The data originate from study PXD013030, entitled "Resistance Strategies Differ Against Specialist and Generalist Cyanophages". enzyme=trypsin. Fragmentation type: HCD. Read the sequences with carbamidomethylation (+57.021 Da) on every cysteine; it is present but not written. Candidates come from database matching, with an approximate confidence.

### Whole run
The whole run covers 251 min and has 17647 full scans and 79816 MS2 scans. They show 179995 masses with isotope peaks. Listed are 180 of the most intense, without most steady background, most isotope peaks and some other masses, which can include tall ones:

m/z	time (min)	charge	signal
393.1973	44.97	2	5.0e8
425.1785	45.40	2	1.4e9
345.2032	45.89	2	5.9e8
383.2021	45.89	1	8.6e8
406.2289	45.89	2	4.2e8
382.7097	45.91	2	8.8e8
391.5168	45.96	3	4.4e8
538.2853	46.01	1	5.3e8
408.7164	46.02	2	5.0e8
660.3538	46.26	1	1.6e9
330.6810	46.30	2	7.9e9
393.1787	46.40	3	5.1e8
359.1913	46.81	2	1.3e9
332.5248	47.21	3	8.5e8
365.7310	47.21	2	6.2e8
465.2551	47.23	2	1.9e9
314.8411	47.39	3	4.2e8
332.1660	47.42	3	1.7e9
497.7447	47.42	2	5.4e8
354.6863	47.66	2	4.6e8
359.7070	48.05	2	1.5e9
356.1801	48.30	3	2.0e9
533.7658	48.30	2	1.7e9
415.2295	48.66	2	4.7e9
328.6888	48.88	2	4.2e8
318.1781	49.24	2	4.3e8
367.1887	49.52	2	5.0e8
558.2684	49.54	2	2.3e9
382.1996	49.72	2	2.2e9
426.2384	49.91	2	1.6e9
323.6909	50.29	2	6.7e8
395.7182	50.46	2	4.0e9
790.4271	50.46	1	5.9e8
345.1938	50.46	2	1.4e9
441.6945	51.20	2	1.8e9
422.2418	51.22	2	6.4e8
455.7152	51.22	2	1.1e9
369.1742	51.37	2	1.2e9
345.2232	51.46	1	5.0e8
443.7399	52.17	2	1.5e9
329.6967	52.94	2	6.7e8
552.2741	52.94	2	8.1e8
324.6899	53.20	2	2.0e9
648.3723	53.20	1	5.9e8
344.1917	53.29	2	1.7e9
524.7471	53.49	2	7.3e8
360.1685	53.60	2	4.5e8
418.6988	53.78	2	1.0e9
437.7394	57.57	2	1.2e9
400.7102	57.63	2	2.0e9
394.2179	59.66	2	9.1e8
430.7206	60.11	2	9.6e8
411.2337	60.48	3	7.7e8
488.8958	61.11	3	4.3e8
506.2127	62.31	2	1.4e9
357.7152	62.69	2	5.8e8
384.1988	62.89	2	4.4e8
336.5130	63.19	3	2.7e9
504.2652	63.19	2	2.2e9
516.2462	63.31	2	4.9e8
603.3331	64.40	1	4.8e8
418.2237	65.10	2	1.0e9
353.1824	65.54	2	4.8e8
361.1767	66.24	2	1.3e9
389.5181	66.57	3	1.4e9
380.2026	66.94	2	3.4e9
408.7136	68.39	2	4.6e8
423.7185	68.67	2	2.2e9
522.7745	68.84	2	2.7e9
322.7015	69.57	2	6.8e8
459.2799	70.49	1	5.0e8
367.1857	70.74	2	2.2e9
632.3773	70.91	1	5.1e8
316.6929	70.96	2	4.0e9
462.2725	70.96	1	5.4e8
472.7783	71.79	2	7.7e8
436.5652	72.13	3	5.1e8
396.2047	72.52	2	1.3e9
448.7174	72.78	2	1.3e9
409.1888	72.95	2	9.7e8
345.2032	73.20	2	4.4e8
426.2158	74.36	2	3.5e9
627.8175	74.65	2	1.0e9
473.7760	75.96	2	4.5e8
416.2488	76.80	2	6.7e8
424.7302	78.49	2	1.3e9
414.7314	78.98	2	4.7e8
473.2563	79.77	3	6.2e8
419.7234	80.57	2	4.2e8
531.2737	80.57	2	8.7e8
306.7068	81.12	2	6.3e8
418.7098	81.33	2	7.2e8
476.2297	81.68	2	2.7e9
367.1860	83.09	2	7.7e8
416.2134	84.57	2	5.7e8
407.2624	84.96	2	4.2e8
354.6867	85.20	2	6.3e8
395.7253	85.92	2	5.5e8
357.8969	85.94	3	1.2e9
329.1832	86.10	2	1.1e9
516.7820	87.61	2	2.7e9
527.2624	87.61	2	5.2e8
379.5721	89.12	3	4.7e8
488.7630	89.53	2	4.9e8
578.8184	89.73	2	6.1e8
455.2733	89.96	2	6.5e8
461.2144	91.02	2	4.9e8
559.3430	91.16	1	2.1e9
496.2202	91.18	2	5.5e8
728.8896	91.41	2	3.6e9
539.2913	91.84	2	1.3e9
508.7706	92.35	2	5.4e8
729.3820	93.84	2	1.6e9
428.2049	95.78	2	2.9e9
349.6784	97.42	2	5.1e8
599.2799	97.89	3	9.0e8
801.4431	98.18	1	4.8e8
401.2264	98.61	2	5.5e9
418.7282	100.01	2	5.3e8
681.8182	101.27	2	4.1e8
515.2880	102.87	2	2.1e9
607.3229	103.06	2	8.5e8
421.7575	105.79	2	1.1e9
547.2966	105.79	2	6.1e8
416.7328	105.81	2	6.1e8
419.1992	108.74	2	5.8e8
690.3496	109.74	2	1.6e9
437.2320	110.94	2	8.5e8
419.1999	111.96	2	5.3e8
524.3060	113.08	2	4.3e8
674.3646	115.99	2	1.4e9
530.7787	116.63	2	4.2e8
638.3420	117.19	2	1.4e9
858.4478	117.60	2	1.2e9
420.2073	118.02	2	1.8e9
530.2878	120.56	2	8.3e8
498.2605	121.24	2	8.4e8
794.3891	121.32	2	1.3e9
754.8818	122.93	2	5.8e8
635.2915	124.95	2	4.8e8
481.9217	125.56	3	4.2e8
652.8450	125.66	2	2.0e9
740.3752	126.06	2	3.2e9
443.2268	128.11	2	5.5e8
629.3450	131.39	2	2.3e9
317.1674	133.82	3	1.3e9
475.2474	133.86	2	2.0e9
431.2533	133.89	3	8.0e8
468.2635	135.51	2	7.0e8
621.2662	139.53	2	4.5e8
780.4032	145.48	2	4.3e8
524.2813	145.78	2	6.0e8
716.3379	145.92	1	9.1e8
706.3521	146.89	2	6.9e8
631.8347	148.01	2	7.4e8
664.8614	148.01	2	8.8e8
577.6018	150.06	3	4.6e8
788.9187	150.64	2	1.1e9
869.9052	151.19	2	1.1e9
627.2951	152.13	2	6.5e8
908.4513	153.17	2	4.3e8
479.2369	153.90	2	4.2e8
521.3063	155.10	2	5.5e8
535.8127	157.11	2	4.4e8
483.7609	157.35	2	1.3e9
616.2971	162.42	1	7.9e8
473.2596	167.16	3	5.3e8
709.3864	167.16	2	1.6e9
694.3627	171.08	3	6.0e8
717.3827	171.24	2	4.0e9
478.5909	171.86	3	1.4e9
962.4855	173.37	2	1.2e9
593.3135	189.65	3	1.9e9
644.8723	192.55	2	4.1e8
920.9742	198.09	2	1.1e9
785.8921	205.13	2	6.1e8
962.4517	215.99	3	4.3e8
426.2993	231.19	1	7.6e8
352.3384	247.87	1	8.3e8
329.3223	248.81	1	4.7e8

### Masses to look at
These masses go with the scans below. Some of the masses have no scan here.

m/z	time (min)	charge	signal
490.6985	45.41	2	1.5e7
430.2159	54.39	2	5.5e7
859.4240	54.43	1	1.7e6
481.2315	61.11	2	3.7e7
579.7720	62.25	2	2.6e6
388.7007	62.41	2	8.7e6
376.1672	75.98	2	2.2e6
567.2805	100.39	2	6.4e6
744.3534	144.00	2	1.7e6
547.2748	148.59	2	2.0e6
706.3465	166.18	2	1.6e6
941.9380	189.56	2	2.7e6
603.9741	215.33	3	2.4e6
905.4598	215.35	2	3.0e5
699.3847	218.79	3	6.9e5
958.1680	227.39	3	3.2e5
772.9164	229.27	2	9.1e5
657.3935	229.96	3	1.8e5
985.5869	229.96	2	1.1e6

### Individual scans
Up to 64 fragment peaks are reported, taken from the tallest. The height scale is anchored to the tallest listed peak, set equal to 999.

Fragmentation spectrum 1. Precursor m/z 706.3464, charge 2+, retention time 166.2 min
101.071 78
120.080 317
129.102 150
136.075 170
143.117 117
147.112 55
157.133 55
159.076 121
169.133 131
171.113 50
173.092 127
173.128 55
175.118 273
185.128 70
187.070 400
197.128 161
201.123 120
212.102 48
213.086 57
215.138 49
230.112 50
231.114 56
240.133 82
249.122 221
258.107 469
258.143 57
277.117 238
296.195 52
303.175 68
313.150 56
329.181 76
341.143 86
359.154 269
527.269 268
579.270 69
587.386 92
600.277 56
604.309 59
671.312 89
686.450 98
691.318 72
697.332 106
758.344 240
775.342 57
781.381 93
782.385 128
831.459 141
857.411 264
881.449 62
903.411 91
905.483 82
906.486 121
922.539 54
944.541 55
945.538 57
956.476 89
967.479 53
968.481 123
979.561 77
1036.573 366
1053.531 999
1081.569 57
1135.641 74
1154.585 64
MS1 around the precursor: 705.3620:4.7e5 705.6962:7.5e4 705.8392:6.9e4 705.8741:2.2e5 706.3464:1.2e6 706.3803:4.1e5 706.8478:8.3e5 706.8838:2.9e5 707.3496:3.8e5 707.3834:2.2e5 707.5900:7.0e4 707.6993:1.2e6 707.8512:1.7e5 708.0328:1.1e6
Rank 1: DAATPVVSAFYDR
Conf.: 99%
Fragment assignments: 175.12 -> y1, 600.28 -> y4, 671.31 -> y5, 758.34 -> y6, 857.41 -> y7, 956.48 -> y8, 1053.53 -> y9, 527.27 -> y9++, 1154.59 -> y10, 187.07 -> b2, 258.11 -> b3, 359.15 -> b4, 604.31 -> y11-H2O++, 341.14 -> b4-H2O, 159.08 -> a2, 230.11 -> a3, 697.33 -> parent-H2O++, 169.13 -> internal-PV-CO, 173.09 -> internal-AT, 197.13 -> internal-PV, 240.13 -> internal-VSA-H2O, 258.14 -> internal-VSA, 296.20 -> internal-PVV, 120.08 -> F immonium, 136.08 -> Y immonium

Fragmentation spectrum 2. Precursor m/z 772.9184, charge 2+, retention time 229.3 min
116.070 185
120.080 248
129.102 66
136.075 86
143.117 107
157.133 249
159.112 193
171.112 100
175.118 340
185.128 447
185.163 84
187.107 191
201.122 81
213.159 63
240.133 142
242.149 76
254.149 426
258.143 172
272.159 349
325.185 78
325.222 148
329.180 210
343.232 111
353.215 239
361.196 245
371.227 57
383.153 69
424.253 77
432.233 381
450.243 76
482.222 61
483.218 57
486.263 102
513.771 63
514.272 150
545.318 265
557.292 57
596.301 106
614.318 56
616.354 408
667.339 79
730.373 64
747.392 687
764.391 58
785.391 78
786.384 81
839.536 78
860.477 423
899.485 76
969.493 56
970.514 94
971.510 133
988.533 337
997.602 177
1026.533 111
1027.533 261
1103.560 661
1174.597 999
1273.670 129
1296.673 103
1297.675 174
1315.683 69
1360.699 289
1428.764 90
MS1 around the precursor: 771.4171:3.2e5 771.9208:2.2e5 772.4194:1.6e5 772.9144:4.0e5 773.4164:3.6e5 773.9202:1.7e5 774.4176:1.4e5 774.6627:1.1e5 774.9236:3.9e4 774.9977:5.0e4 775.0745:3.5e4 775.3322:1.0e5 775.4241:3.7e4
Rank 1: IASVADQLMALAWR
Conf.: 99%
Fragment assignments: 175.12 -> y1, 361.20 -> y2, 432.23 -> y3, 545.32 -> y4, 616.35 -> y5, 747.39 -> y6, 860.48 -> y7, 988.53 -> y8, 1103.56 -> y9, 1174.60 -> y10, 1273.67 -> y11, 1360.70 -> y12, 185.13 -> b2, 272.16 -> b3, 371.23 -> b4, 557.29 -> b6, 730.37 -> y6-NH3, 971.51 -> y8-NH3, 486.26 -> y8-NH3++, 254.15 -> b3-H2O, 353.22 -> b4-H2O, 424.25 -> b5-H2O, 667.34 -> b7-H2O, 157.13 -> a2, 343.23 -> a4, 143.12 -> internal-VA-CO, 159.11 -> internal-SV-CO, 171.11 -> internal-VA, 187.11 -> internal-SV, 240.13 -> internal-ASV-H2O, 242.15 -> internal-QL, 258.14 -> internal-ASV, 329.18 -> internal-ASVA

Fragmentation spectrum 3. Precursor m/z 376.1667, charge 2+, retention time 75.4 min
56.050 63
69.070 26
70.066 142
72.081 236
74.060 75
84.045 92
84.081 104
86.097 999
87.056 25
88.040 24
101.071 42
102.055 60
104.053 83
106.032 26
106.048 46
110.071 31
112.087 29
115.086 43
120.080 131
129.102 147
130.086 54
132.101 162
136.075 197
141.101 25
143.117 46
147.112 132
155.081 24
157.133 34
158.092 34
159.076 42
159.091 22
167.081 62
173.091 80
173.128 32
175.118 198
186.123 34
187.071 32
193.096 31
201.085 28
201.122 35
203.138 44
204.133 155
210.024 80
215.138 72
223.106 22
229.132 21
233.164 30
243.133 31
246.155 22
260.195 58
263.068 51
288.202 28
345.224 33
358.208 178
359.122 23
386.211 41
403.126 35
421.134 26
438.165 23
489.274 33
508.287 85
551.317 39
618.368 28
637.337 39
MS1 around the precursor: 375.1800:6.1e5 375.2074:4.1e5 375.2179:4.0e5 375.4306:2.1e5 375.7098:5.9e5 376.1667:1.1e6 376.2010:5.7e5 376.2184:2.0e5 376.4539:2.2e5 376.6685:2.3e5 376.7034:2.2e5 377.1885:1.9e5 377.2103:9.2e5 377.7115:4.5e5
Rank 1: DM(+15.99)SAQAL
Conf.: 50%
Fragment assignments: 132.10 -> y1, 203.14 -> y2, 263.07 -> b2, 421.13 -> b4, 403.13 -> b4-H2O, 88.04 -> a1, 84.05 -> Q-NH3 immonium, 86.10 -> L/I immonium, 101.07 -> Q immonium, 104.05 -> M immonium

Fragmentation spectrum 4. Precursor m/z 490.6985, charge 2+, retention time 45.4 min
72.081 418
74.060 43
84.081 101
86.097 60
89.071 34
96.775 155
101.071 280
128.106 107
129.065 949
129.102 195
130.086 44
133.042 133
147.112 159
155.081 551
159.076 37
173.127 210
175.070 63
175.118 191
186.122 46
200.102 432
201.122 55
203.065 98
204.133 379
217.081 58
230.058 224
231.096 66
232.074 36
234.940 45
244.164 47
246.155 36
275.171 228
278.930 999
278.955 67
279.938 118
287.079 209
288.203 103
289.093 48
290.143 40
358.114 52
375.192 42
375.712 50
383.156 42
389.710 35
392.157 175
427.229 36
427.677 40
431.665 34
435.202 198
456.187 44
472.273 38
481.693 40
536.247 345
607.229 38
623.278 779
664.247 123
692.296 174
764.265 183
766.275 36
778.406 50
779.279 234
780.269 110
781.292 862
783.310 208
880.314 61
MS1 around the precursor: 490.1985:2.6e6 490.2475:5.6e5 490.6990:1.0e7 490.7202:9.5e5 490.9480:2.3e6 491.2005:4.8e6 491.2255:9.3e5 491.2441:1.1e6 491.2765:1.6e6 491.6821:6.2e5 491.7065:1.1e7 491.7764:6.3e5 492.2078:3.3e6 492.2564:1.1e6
Rank 1: VTDGSDDDR picked at isotope +1
Conf.: 80%
Fragment assignments: 175.12 -> y1, 290.14 -> y2, 607.23 -> y5, 664.25 -> y6, 779.28 -> y7, 880.31 -> y8, 201.12 -> b2, 431.67 -> y8-H2O++, 173.13 -> a2, 481.69 -> parent-NH3++, 72.08 -> V immonium, 74.06 -> T immonium

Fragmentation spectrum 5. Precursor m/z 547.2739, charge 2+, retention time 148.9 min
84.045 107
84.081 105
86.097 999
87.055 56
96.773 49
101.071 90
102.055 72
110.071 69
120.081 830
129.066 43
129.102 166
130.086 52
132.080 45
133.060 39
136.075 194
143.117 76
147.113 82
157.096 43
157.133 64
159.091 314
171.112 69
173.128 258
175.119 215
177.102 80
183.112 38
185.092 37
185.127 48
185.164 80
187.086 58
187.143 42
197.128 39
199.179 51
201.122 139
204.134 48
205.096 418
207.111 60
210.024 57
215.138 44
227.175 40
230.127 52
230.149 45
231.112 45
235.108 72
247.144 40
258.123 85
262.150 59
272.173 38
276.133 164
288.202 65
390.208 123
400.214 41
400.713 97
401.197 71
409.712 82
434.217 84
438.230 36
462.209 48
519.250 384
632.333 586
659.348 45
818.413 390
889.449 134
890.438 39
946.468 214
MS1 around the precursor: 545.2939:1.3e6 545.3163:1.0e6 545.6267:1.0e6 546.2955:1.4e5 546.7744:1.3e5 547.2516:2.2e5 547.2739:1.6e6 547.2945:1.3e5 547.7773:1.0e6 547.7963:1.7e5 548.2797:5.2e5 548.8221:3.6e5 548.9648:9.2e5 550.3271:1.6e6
Rank 1: FGAWLEQSR
Conf.: 99%
Fragment assignments: 175.12 -> y1, 262.15 -> y2, 390.21 -> y3, 519.25 -> y4, 632.33 -> y5, 818.41 -> y6, 409.71 -> y6++, 889.45 -> y7, 946.47 -> y8, 205.10 -> b2, 276.13 -> b3, 462.21 -> b4, 401.20 -> y6-NH3++, 187.09 -> b2-H2O, 258.12 -> b3-H2O, 177.10 -> a2, 434.22 -> a4, 129.07 -> internal-GA, 84.05 -> E-H2O immonium, 86.10 -> L/I immonium, 101.07 -> Q immonium, 102.06 -> E immonium, 120.08 -> F immonium, 159.09 -> W immonium

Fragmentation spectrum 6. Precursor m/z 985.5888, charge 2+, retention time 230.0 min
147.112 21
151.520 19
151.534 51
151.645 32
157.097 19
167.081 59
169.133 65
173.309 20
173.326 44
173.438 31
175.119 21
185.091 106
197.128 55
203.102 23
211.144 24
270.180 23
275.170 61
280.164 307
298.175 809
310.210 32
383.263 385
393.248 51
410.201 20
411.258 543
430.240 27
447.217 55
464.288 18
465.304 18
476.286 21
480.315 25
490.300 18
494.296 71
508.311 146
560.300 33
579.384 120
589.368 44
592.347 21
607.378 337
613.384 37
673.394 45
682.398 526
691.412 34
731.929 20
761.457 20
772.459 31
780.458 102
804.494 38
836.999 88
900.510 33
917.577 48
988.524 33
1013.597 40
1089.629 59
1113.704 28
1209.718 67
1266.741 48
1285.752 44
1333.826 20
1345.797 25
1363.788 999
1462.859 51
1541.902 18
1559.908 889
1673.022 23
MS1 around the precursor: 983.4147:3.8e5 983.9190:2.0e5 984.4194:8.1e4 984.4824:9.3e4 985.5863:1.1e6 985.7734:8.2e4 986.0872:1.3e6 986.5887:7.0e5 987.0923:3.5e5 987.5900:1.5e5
Rank 1: PSLLPVPGPVLQVLLGDGAK
Conf.: 99%
Fragment assignments: 147.11 -> y1, 275.17 -> y3, 447.22 -> y5, 560.30 -> y6, 772.46 -> y8, 900.51 -> y9, 1013.60 -> y10, 1209.72 -> y12, 1266.74 -> y13, 1363.79 -> y14, 682.40 -> y14++, 1462.86 -> y15, 731.93 -> y15++, 1559.91 -> y16, 780.46 -> y16++, 837.00 -> y17++, 185.09 -> b2, 298.18 -> b3, 411.26 -> b4, 508.31 -> b5, 607.38 -> b6, 761.46 -> b8, 1541.90 -> y16-H2O, 167.08 -> b2-H2O, 280.16 -> b3-H2O, 393.25 -> b4-H2O, 490.30 -> b5-H2O, 589.37 -> b6-H2O, 157.10 -> a2, 270.18 -> a3, 383.26 -> a4, 480.32 -> a5, 579.38 -> a6, 169.13 -> internal-PV-CO, 197.13 -> internal-PV, 211.14 -> internal-LP, 310.21 -> internal-LPV, 464.29 -> internal-PGPVL, 592.35 -> internal-PGPVLQ

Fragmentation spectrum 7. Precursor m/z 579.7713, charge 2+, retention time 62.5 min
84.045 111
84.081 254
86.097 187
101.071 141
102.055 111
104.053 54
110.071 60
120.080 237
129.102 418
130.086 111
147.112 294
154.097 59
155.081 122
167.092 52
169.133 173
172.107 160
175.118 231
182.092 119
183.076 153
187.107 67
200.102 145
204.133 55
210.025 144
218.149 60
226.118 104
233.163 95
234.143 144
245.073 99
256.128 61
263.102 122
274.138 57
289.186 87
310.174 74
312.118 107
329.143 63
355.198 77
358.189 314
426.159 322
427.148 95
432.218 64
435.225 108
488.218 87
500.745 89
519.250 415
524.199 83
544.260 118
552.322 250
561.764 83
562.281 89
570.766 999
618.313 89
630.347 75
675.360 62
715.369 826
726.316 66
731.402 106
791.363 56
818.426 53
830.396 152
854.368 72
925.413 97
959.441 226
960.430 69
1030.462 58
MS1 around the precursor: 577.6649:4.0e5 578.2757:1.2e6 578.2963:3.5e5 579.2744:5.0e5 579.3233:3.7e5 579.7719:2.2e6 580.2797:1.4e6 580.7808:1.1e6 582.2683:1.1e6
Rank 1: QAEDPVSQER
Conf.: 99%
Fragment assignments: 175.12 -> y1, 432.22 -> y3, 519.25 -> y4, 618.31 -> y5, 715.37 -> y6, 358.19 -> y6++, 830.40 -> y7, 959.44 -> y8, 200.10 -> b2, 329.14 -> b3, 182.09 -> b2-H2O, 183.08 -> b2-NH3, 312.12 -> b3-NH3, 426.16 -> b4-H2O, 427.15 -> b4-NH3, 524.20 -> b5-NH3, 101.07 -> a1, 172.11 -> a2, 570.77 -> parent-H2O++, 187.11 -> internal-VS, 245.07 -> internal-ED, 84.05 -> E-H2O immonium, 102.06 -> E immonium

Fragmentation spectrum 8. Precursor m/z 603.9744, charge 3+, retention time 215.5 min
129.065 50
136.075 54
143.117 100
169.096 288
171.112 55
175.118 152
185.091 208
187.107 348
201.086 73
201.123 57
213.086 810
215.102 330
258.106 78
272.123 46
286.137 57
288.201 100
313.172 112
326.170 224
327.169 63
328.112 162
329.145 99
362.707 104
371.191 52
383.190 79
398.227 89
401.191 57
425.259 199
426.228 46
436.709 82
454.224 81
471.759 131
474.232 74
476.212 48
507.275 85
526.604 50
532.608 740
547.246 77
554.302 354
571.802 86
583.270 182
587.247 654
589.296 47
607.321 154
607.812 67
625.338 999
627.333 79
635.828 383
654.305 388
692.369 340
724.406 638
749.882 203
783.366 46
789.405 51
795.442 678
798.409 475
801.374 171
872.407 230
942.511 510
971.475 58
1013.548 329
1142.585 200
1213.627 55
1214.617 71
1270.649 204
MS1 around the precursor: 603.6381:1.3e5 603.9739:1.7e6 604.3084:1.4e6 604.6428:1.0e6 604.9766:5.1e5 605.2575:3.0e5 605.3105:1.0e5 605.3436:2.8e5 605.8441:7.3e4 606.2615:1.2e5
Rank 1: VDPDLGAEAFAVAEHLR
Conf.: 99%
Fragment assignments: 175.12 -> y1, 288.20 -> y2, 425.26 -> y3, 554.30 -> y4, 625.34 -> y5, 313.17 -> y5++, 724.41 -> y6, 362.71 -> y6++, 795.44 -> y7, 398.23 -> y7++, 942.51 -> y8, 471.76 -> y8++, 1013.55 -> y9, 507.28 -> y9++, 1142.59 -> y10, 571.80 -> y10++, 1213.63 -> y11, 607.32 -> y11++, 1270.65 -> y12, 635.83 -> y12++, 692.37 -> y13++, 749.88 -> y14++, 798.41 -> y15++, 532.61 -> y15+++, 215.10 -> b2, 789.41 -> y15-H2O++, 187.11 -> a2, 129.07 -> internal-GA, 143.12 -> internal-LG-CO, 171.11 -> internal-LG, 185.09 -> internal-DP-CO, 201.09 -> internal-AE, 213.09 -> internal-DP, 258.11 -> internal-GAE, 272.12 -> internal-AEA, 286.14 -> internal-DLG, 326.17 -> internal-PDL, 328.11 -> internal-DPD, 329.15 -> internal-GAEA, 371.19 -> internal-LGAE, 383.19 -> internal-PDLG, 454.22 -> internal-PDLGA, 583.27 -> internal-PDLGAE

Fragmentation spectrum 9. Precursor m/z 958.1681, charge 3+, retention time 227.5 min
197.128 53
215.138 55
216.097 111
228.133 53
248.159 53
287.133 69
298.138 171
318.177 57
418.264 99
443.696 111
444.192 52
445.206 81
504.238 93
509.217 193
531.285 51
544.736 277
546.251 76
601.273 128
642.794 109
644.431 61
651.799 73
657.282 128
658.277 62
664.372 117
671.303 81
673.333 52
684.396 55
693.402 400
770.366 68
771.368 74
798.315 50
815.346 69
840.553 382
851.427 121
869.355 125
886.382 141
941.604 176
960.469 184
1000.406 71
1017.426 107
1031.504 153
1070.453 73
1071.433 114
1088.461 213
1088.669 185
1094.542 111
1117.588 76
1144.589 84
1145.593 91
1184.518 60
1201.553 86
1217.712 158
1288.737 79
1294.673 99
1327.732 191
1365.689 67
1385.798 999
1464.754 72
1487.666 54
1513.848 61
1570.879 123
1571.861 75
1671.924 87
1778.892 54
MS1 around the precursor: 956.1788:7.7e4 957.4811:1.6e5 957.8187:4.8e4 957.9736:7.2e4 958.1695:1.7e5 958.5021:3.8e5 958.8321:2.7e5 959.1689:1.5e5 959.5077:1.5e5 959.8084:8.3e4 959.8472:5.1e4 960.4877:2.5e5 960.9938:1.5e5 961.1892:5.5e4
Rank 1: QVEDTNQAMAITGGAPAEFTPVLLGITK
Conf.: 90%
Fragment assignments: 248.16 -> y2, 418.26 -> y4, 644.43 -> y6, 840.55 -> y8, 941.60 -> y9, 1088.67 -> y10, 1217.71 -> y11, 1288.74 -> y12, 1385.80 -> y13, 693.40 -> y13++, 1513.85 -> y15, 1570.88 -> y16, 1671.92 -> y17, 228.13 -> b2, 815.35 -> b7, 886.38 -> b8, 1017.43 -> b9, 1088.46 -> b10, 1201.55 -> b11, 1487.67 -> b15, 684.40 -> y13-H2O++, 798.32 -> b7-NH3, 869.36 -> b8-NH3, 1000.41 -> b9-NH3, 1070.45 -> b10-H2O, 1071.43 -> b10-NH3, 1184.52 -> b11-NH3, 197.13 -> internal-PV, 215.14 -> internal-IT, 216.10 -> internal-TN, 287.13 -> internal-TGGA, 298.14 -> internal-PAE, 445.21 -> internal-PAEF, 546.25 -> internal-PAEFT

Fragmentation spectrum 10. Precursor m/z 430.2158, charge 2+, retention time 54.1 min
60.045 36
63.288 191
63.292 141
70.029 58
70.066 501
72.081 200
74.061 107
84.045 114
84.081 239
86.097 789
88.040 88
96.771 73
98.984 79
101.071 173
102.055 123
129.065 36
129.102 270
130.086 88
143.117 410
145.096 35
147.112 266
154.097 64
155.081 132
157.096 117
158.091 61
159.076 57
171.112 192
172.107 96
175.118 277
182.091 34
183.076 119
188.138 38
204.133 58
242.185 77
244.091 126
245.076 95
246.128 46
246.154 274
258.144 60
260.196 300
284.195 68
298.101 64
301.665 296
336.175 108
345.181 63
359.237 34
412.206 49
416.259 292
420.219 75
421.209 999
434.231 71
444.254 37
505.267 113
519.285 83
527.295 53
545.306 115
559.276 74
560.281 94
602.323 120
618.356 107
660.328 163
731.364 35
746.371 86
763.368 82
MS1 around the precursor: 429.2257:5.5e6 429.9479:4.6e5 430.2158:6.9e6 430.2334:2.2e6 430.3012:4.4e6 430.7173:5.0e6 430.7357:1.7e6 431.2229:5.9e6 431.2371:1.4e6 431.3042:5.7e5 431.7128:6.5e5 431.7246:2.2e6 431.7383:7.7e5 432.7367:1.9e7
Rank 1: QADEGIAR
Conf.: 99%
Fragment assignments: 175.12 -> y1, 246.15 -> y2, 359.24 -> y3, 416.26 -> y4, 545.31 -> y5, 660.33 -> y6, 731.36 -> y7, 158.09 -> y1-NH3, 527.30 -> y5-H2O, 182.09 -> b2-H2O, 183.08 -> b2-NH3, 298.10 -> b3-NH3, 101.07 -> a1, 172.11 -> a2, 421.21 -> parent-H2O++, 84.05 -> E-H2O immonium, 86.10 -> L/I immonium, 88.04 -> D immonium, 102.06 -> E immonium

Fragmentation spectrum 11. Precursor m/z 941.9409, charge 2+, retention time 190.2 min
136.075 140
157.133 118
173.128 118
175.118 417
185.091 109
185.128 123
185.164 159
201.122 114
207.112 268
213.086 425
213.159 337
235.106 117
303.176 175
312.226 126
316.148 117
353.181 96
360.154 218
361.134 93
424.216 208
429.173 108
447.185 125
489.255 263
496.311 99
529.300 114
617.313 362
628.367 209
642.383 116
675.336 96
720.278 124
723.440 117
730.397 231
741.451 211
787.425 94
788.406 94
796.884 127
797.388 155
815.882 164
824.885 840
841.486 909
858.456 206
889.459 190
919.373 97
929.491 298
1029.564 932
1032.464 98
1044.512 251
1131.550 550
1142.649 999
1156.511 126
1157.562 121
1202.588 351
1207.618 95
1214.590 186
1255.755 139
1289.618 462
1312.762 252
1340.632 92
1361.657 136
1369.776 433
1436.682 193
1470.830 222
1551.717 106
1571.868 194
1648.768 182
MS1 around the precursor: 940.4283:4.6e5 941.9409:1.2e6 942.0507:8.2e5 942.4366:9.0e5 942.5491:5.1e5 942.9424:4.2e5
Rank 1: SFPDFSASDAQIQWQR
Conf.: 99%
Fragment assignments: 175.12 -> y1, 303.18 -> y2, 489.26 -> y3, 617.31 -> y4, 730.40 -> y5, 858.46 -> y6, 929.49 -> y7, 1044.51 -> y8, 1131.55 -> y9, 1202.59 -> y10, 1289.62 -> y11, 1436.68 -> y12, 1551.72 -> y13, 1648.77 -> y14, 824.89 -> y14++, 235.11 -> b2, 447.19 -> b4, 815.88 -> y14-H2O++, 429.17 -> b4-H2O, 207.11 -> a2, 360.15 -> internal-FPD, 361.13 -> internal-SASD

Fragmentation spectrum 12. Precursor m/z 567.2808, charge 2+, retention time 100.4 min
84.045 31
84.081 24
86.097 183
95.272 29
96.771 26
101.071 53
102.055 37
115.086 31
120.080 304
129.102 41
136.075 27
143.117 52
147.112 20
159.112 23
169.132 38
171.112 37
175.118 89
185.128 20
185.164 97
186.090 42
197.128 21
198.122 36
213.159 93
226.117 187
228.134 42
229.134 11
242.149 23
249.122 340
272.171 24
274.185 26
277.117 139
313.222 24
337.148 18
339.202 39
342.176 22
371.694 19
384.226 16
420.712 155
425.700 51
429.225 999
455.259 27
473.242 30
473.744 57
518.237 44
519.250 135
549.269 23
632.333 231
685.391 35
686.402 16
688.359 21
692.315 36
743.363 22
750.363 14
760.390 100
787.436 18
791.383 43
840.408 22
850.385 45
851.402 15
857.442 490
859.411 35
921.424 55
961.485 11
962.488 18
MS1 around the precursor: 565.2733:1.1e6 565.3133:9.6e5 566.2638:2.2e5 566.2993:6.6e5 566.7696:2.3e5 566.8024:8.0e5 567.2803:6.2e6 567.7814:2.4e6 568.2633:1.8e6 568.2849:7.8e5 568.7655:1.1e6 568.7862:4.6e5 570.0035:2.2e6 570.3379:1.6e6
Rank 1: FEPQINTER
Conf.: 99%
Fragment assignments: 175.12 -> y1, 519.25 -> y4, 632.33 -> y5, 760.39 -> y6, 857.44 -> y7, 429.23 -> y7++, 277.12 -> b2, 743.36 -> y6-NH3, 371.69 -> y6-H2O++, 420.71 -> y7-NH3++, 249.12 -> a2, 198.12 -> internal-PQ-CO, 226.12 -> internal-PQ, 228.13 -> internal-IN, 242.15 -> internal-QI, 339.20 -> internal-PQI, 84.05 -> E-H2O immonium, 86.10 -> L/I immonium, 101.07 -> Q immonium, 102.06 -> E immonium, 120.08 -> F immonium

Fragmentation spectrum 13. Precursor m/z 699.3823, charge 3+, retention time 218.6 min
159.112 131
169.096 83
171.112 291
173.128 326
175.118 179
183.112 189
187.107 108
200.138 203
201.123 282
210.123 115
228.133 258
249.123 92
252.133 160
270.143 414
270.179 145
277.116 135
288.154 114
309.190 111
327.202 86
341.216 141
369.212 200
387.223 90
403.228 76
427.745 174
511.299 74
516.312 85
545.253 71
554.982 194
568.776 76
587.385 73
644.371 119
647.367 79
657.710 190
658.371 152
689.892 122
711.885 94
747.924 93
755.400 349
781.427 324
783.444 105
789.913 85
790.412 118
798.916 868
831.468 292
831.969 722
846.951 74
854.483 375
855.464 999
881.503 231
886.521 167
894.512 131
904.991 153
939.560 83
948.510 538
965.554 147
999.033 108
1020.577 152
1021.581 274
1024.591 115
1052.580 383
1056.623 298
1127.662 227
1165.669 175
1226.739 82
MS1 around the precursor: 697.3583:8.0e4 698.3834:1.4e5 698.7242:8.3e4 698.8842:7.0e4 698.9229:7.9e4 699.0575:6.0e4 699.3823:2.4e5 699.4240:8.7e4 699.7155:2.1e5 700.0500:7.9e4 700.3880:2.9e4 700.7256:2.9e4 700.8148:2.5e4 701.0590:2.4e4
Rank 1: VTSVLSSEQLSAIHQLLDR
Conf.: 99%
Fragment assignments: 175.12 -> y1, 403.23 -> y3, 516.31 -> y4, 644.37 -> y5, 781.43 -> y6, 894.51 -> y7, 965.55 -> y8, 1052.58 -> y9, 1165.67 -> y10, 647.37 -> y11++, 711.89 -> y12++, 755.40 -> y13++, 798.92 -> y14++, 855.46 -> y15++, 904.99 -> y16++, 948.51 -> y17++, 999.03 -> y18++, 201.12 -> b2, 288.15 -> b3, 387.22 -> b4, 789.91 -> y14-H2O++, 790.41 -> y14-NH3++, 846.95 -> y15-NH3++, 183.11 -> b2-H2O, 270.14 -> b3-H2O, 369.21 -> b4-H2O, 173.13 -> a2, 159.11 -> internal-SV-CO, 169.10 -> internal-SV-H2O, 187.11 -> internal-SV
Apparently also in the isolation window: AVVAGLDELGLLVK (2+, m/z 698.93): 171.11 -> b2, 270.18 -> b3, 341.22 -> b4, 886.52 -> y8, 1056.62 -> y10, 1127.66 -> y11

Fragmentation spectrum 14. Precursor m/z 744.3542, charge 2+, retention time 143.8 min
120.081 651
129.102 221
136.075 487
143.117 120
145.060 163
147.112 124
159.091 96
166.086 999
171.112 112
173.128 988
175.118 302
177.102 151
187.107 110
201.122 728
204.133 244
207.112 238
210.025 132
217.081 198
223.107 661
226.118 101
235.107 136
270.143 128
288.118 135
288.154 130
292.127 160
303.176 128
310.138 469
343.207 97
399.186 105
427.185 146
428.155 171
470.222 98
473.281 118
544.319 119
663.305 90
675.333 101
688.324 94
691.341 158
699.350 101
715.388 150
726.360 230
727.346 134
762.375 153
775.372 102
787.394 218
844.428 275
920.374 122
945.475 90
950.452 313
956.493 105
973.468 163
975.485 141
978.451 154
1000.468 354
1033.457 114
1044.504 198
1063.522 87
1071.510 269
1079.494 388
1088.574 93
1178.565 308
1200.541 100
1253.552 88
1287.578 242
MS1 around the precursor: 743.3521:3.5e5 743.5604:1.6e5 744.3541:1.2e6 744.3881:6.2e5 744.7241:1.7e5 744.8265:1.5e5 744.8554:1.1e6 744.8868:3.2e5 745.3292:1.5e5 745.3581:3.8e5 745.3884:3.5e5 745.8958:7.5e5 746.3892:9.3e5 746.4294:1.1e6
Rank 1: SLSEAGNKYEVSGF
Conf.: 99%
Fragment assignments: 166.09 -> y1, 223.11 -> y2, 310.14 -> y3, 1000.47 -> y9, 1071.51 -> y10, 1200.54 -> y11, 1287.58 -> y12, 201.12 -> b2, 288.15 -> b3, 787.39 -> b8, 950.45 -> b9, 1079.49 -> b10, 1178.57 -> b11, 292.13 -> y3-H2O, 270.14 -> b3-H2O, 399.19 -> b4-H2O, 470.22 -> b5-H2O, 173.13 -> a2, 145.06 -> internal-SG, 187.11 -> internal-VS, 217.08 -> internal-SE, 288.12 -> internal-SEA, 120.08 -> F immonium, 136.08 -> Y immonium

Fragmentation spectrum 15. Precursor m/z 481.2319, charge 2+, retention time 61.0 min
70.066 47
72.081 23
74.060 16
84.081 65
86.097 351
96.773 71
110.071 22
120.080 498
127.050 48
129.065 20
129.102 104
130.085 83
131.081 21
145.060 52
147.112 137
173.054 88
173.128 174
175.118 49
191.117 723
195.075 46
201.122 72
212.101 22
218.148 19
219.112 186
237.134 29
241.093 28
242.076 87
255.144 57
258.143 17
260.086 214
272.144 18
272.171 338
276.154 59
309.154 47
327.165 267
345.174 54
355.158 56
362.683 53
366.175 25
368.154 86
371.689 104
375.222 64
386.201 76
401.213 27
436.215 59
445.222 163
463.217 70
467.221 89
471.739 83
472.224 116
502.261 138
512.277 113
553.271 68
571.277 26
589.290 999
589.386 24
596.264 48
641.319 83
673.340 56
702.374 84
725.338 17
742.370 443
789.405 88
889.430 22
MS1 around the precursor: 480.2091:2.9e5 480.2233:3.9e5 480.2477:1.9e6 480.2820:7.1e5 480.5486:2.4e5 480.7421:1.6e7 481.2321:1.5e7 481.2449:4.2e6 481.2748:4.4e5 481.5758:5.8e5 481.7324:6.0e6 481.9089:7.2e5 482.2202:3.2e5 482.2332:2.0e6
Rank 1: GDSISTEPR
Conf.: 99%
Fragment assignments: 175.12 -> y1, 272.17 -> y2, 401.21 -> y3, 502.26 -> y4, 589.29 -> y5, 702.37 -> y6, 789.41 -> y7, 173.05 -> b2, 260.09 -> b3, 255.14 -> y2-NH3, 571.28 -> y5-H2O, 386.20 -> y7-H2O++, 242.08 -> b3-H2O, 355.16 -> b4-H2O, 145.06 -> a2, 472.22 -> parent-H2O++, 70.07 -> P immonium, 74.06 -> T immonium, 86.10 -> L/I immonium

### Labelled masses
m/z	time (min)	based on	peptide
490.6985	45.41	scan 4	VTDGSDDDR picked at isotope +1 (uncertain)
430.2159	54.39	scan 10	QADEGIAR
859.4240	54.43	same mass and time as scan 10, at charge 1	QADEGIAR
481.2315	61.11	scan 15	GDSISTEPR
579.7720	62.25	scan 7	QAEDPVSQER
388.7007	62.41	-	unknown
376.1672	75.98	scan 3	DM(+15.99)SAQAL (only a guess)
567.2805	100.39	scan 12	FEPQINTER
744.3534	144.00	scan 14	SLSEAGNKYEVSGF
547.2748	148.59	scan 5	FGAWLEQSR
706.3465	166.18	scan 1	DAATPVVSAFYDR
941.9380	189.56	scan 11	SFPDFSASDAQIQWQR
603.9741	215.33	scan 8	VDPDLGAEAFAVAEHLR
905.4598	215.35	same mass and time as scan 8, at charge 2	VDPDLGAEAFAVAEHLR
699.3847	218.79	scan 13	VTSVLSSEQLSAIHQLLDR
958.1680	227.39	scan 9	QVEDTNQAMAITGGAPAEFTPVLLGITK
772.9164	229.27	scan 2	IASVADQLMALAWR
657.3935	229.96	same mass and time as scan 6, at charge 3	PSLLPVPGPVLQVLLGDGAK
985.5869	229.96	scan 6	PSLLPVPGPVLQVLLGDGAK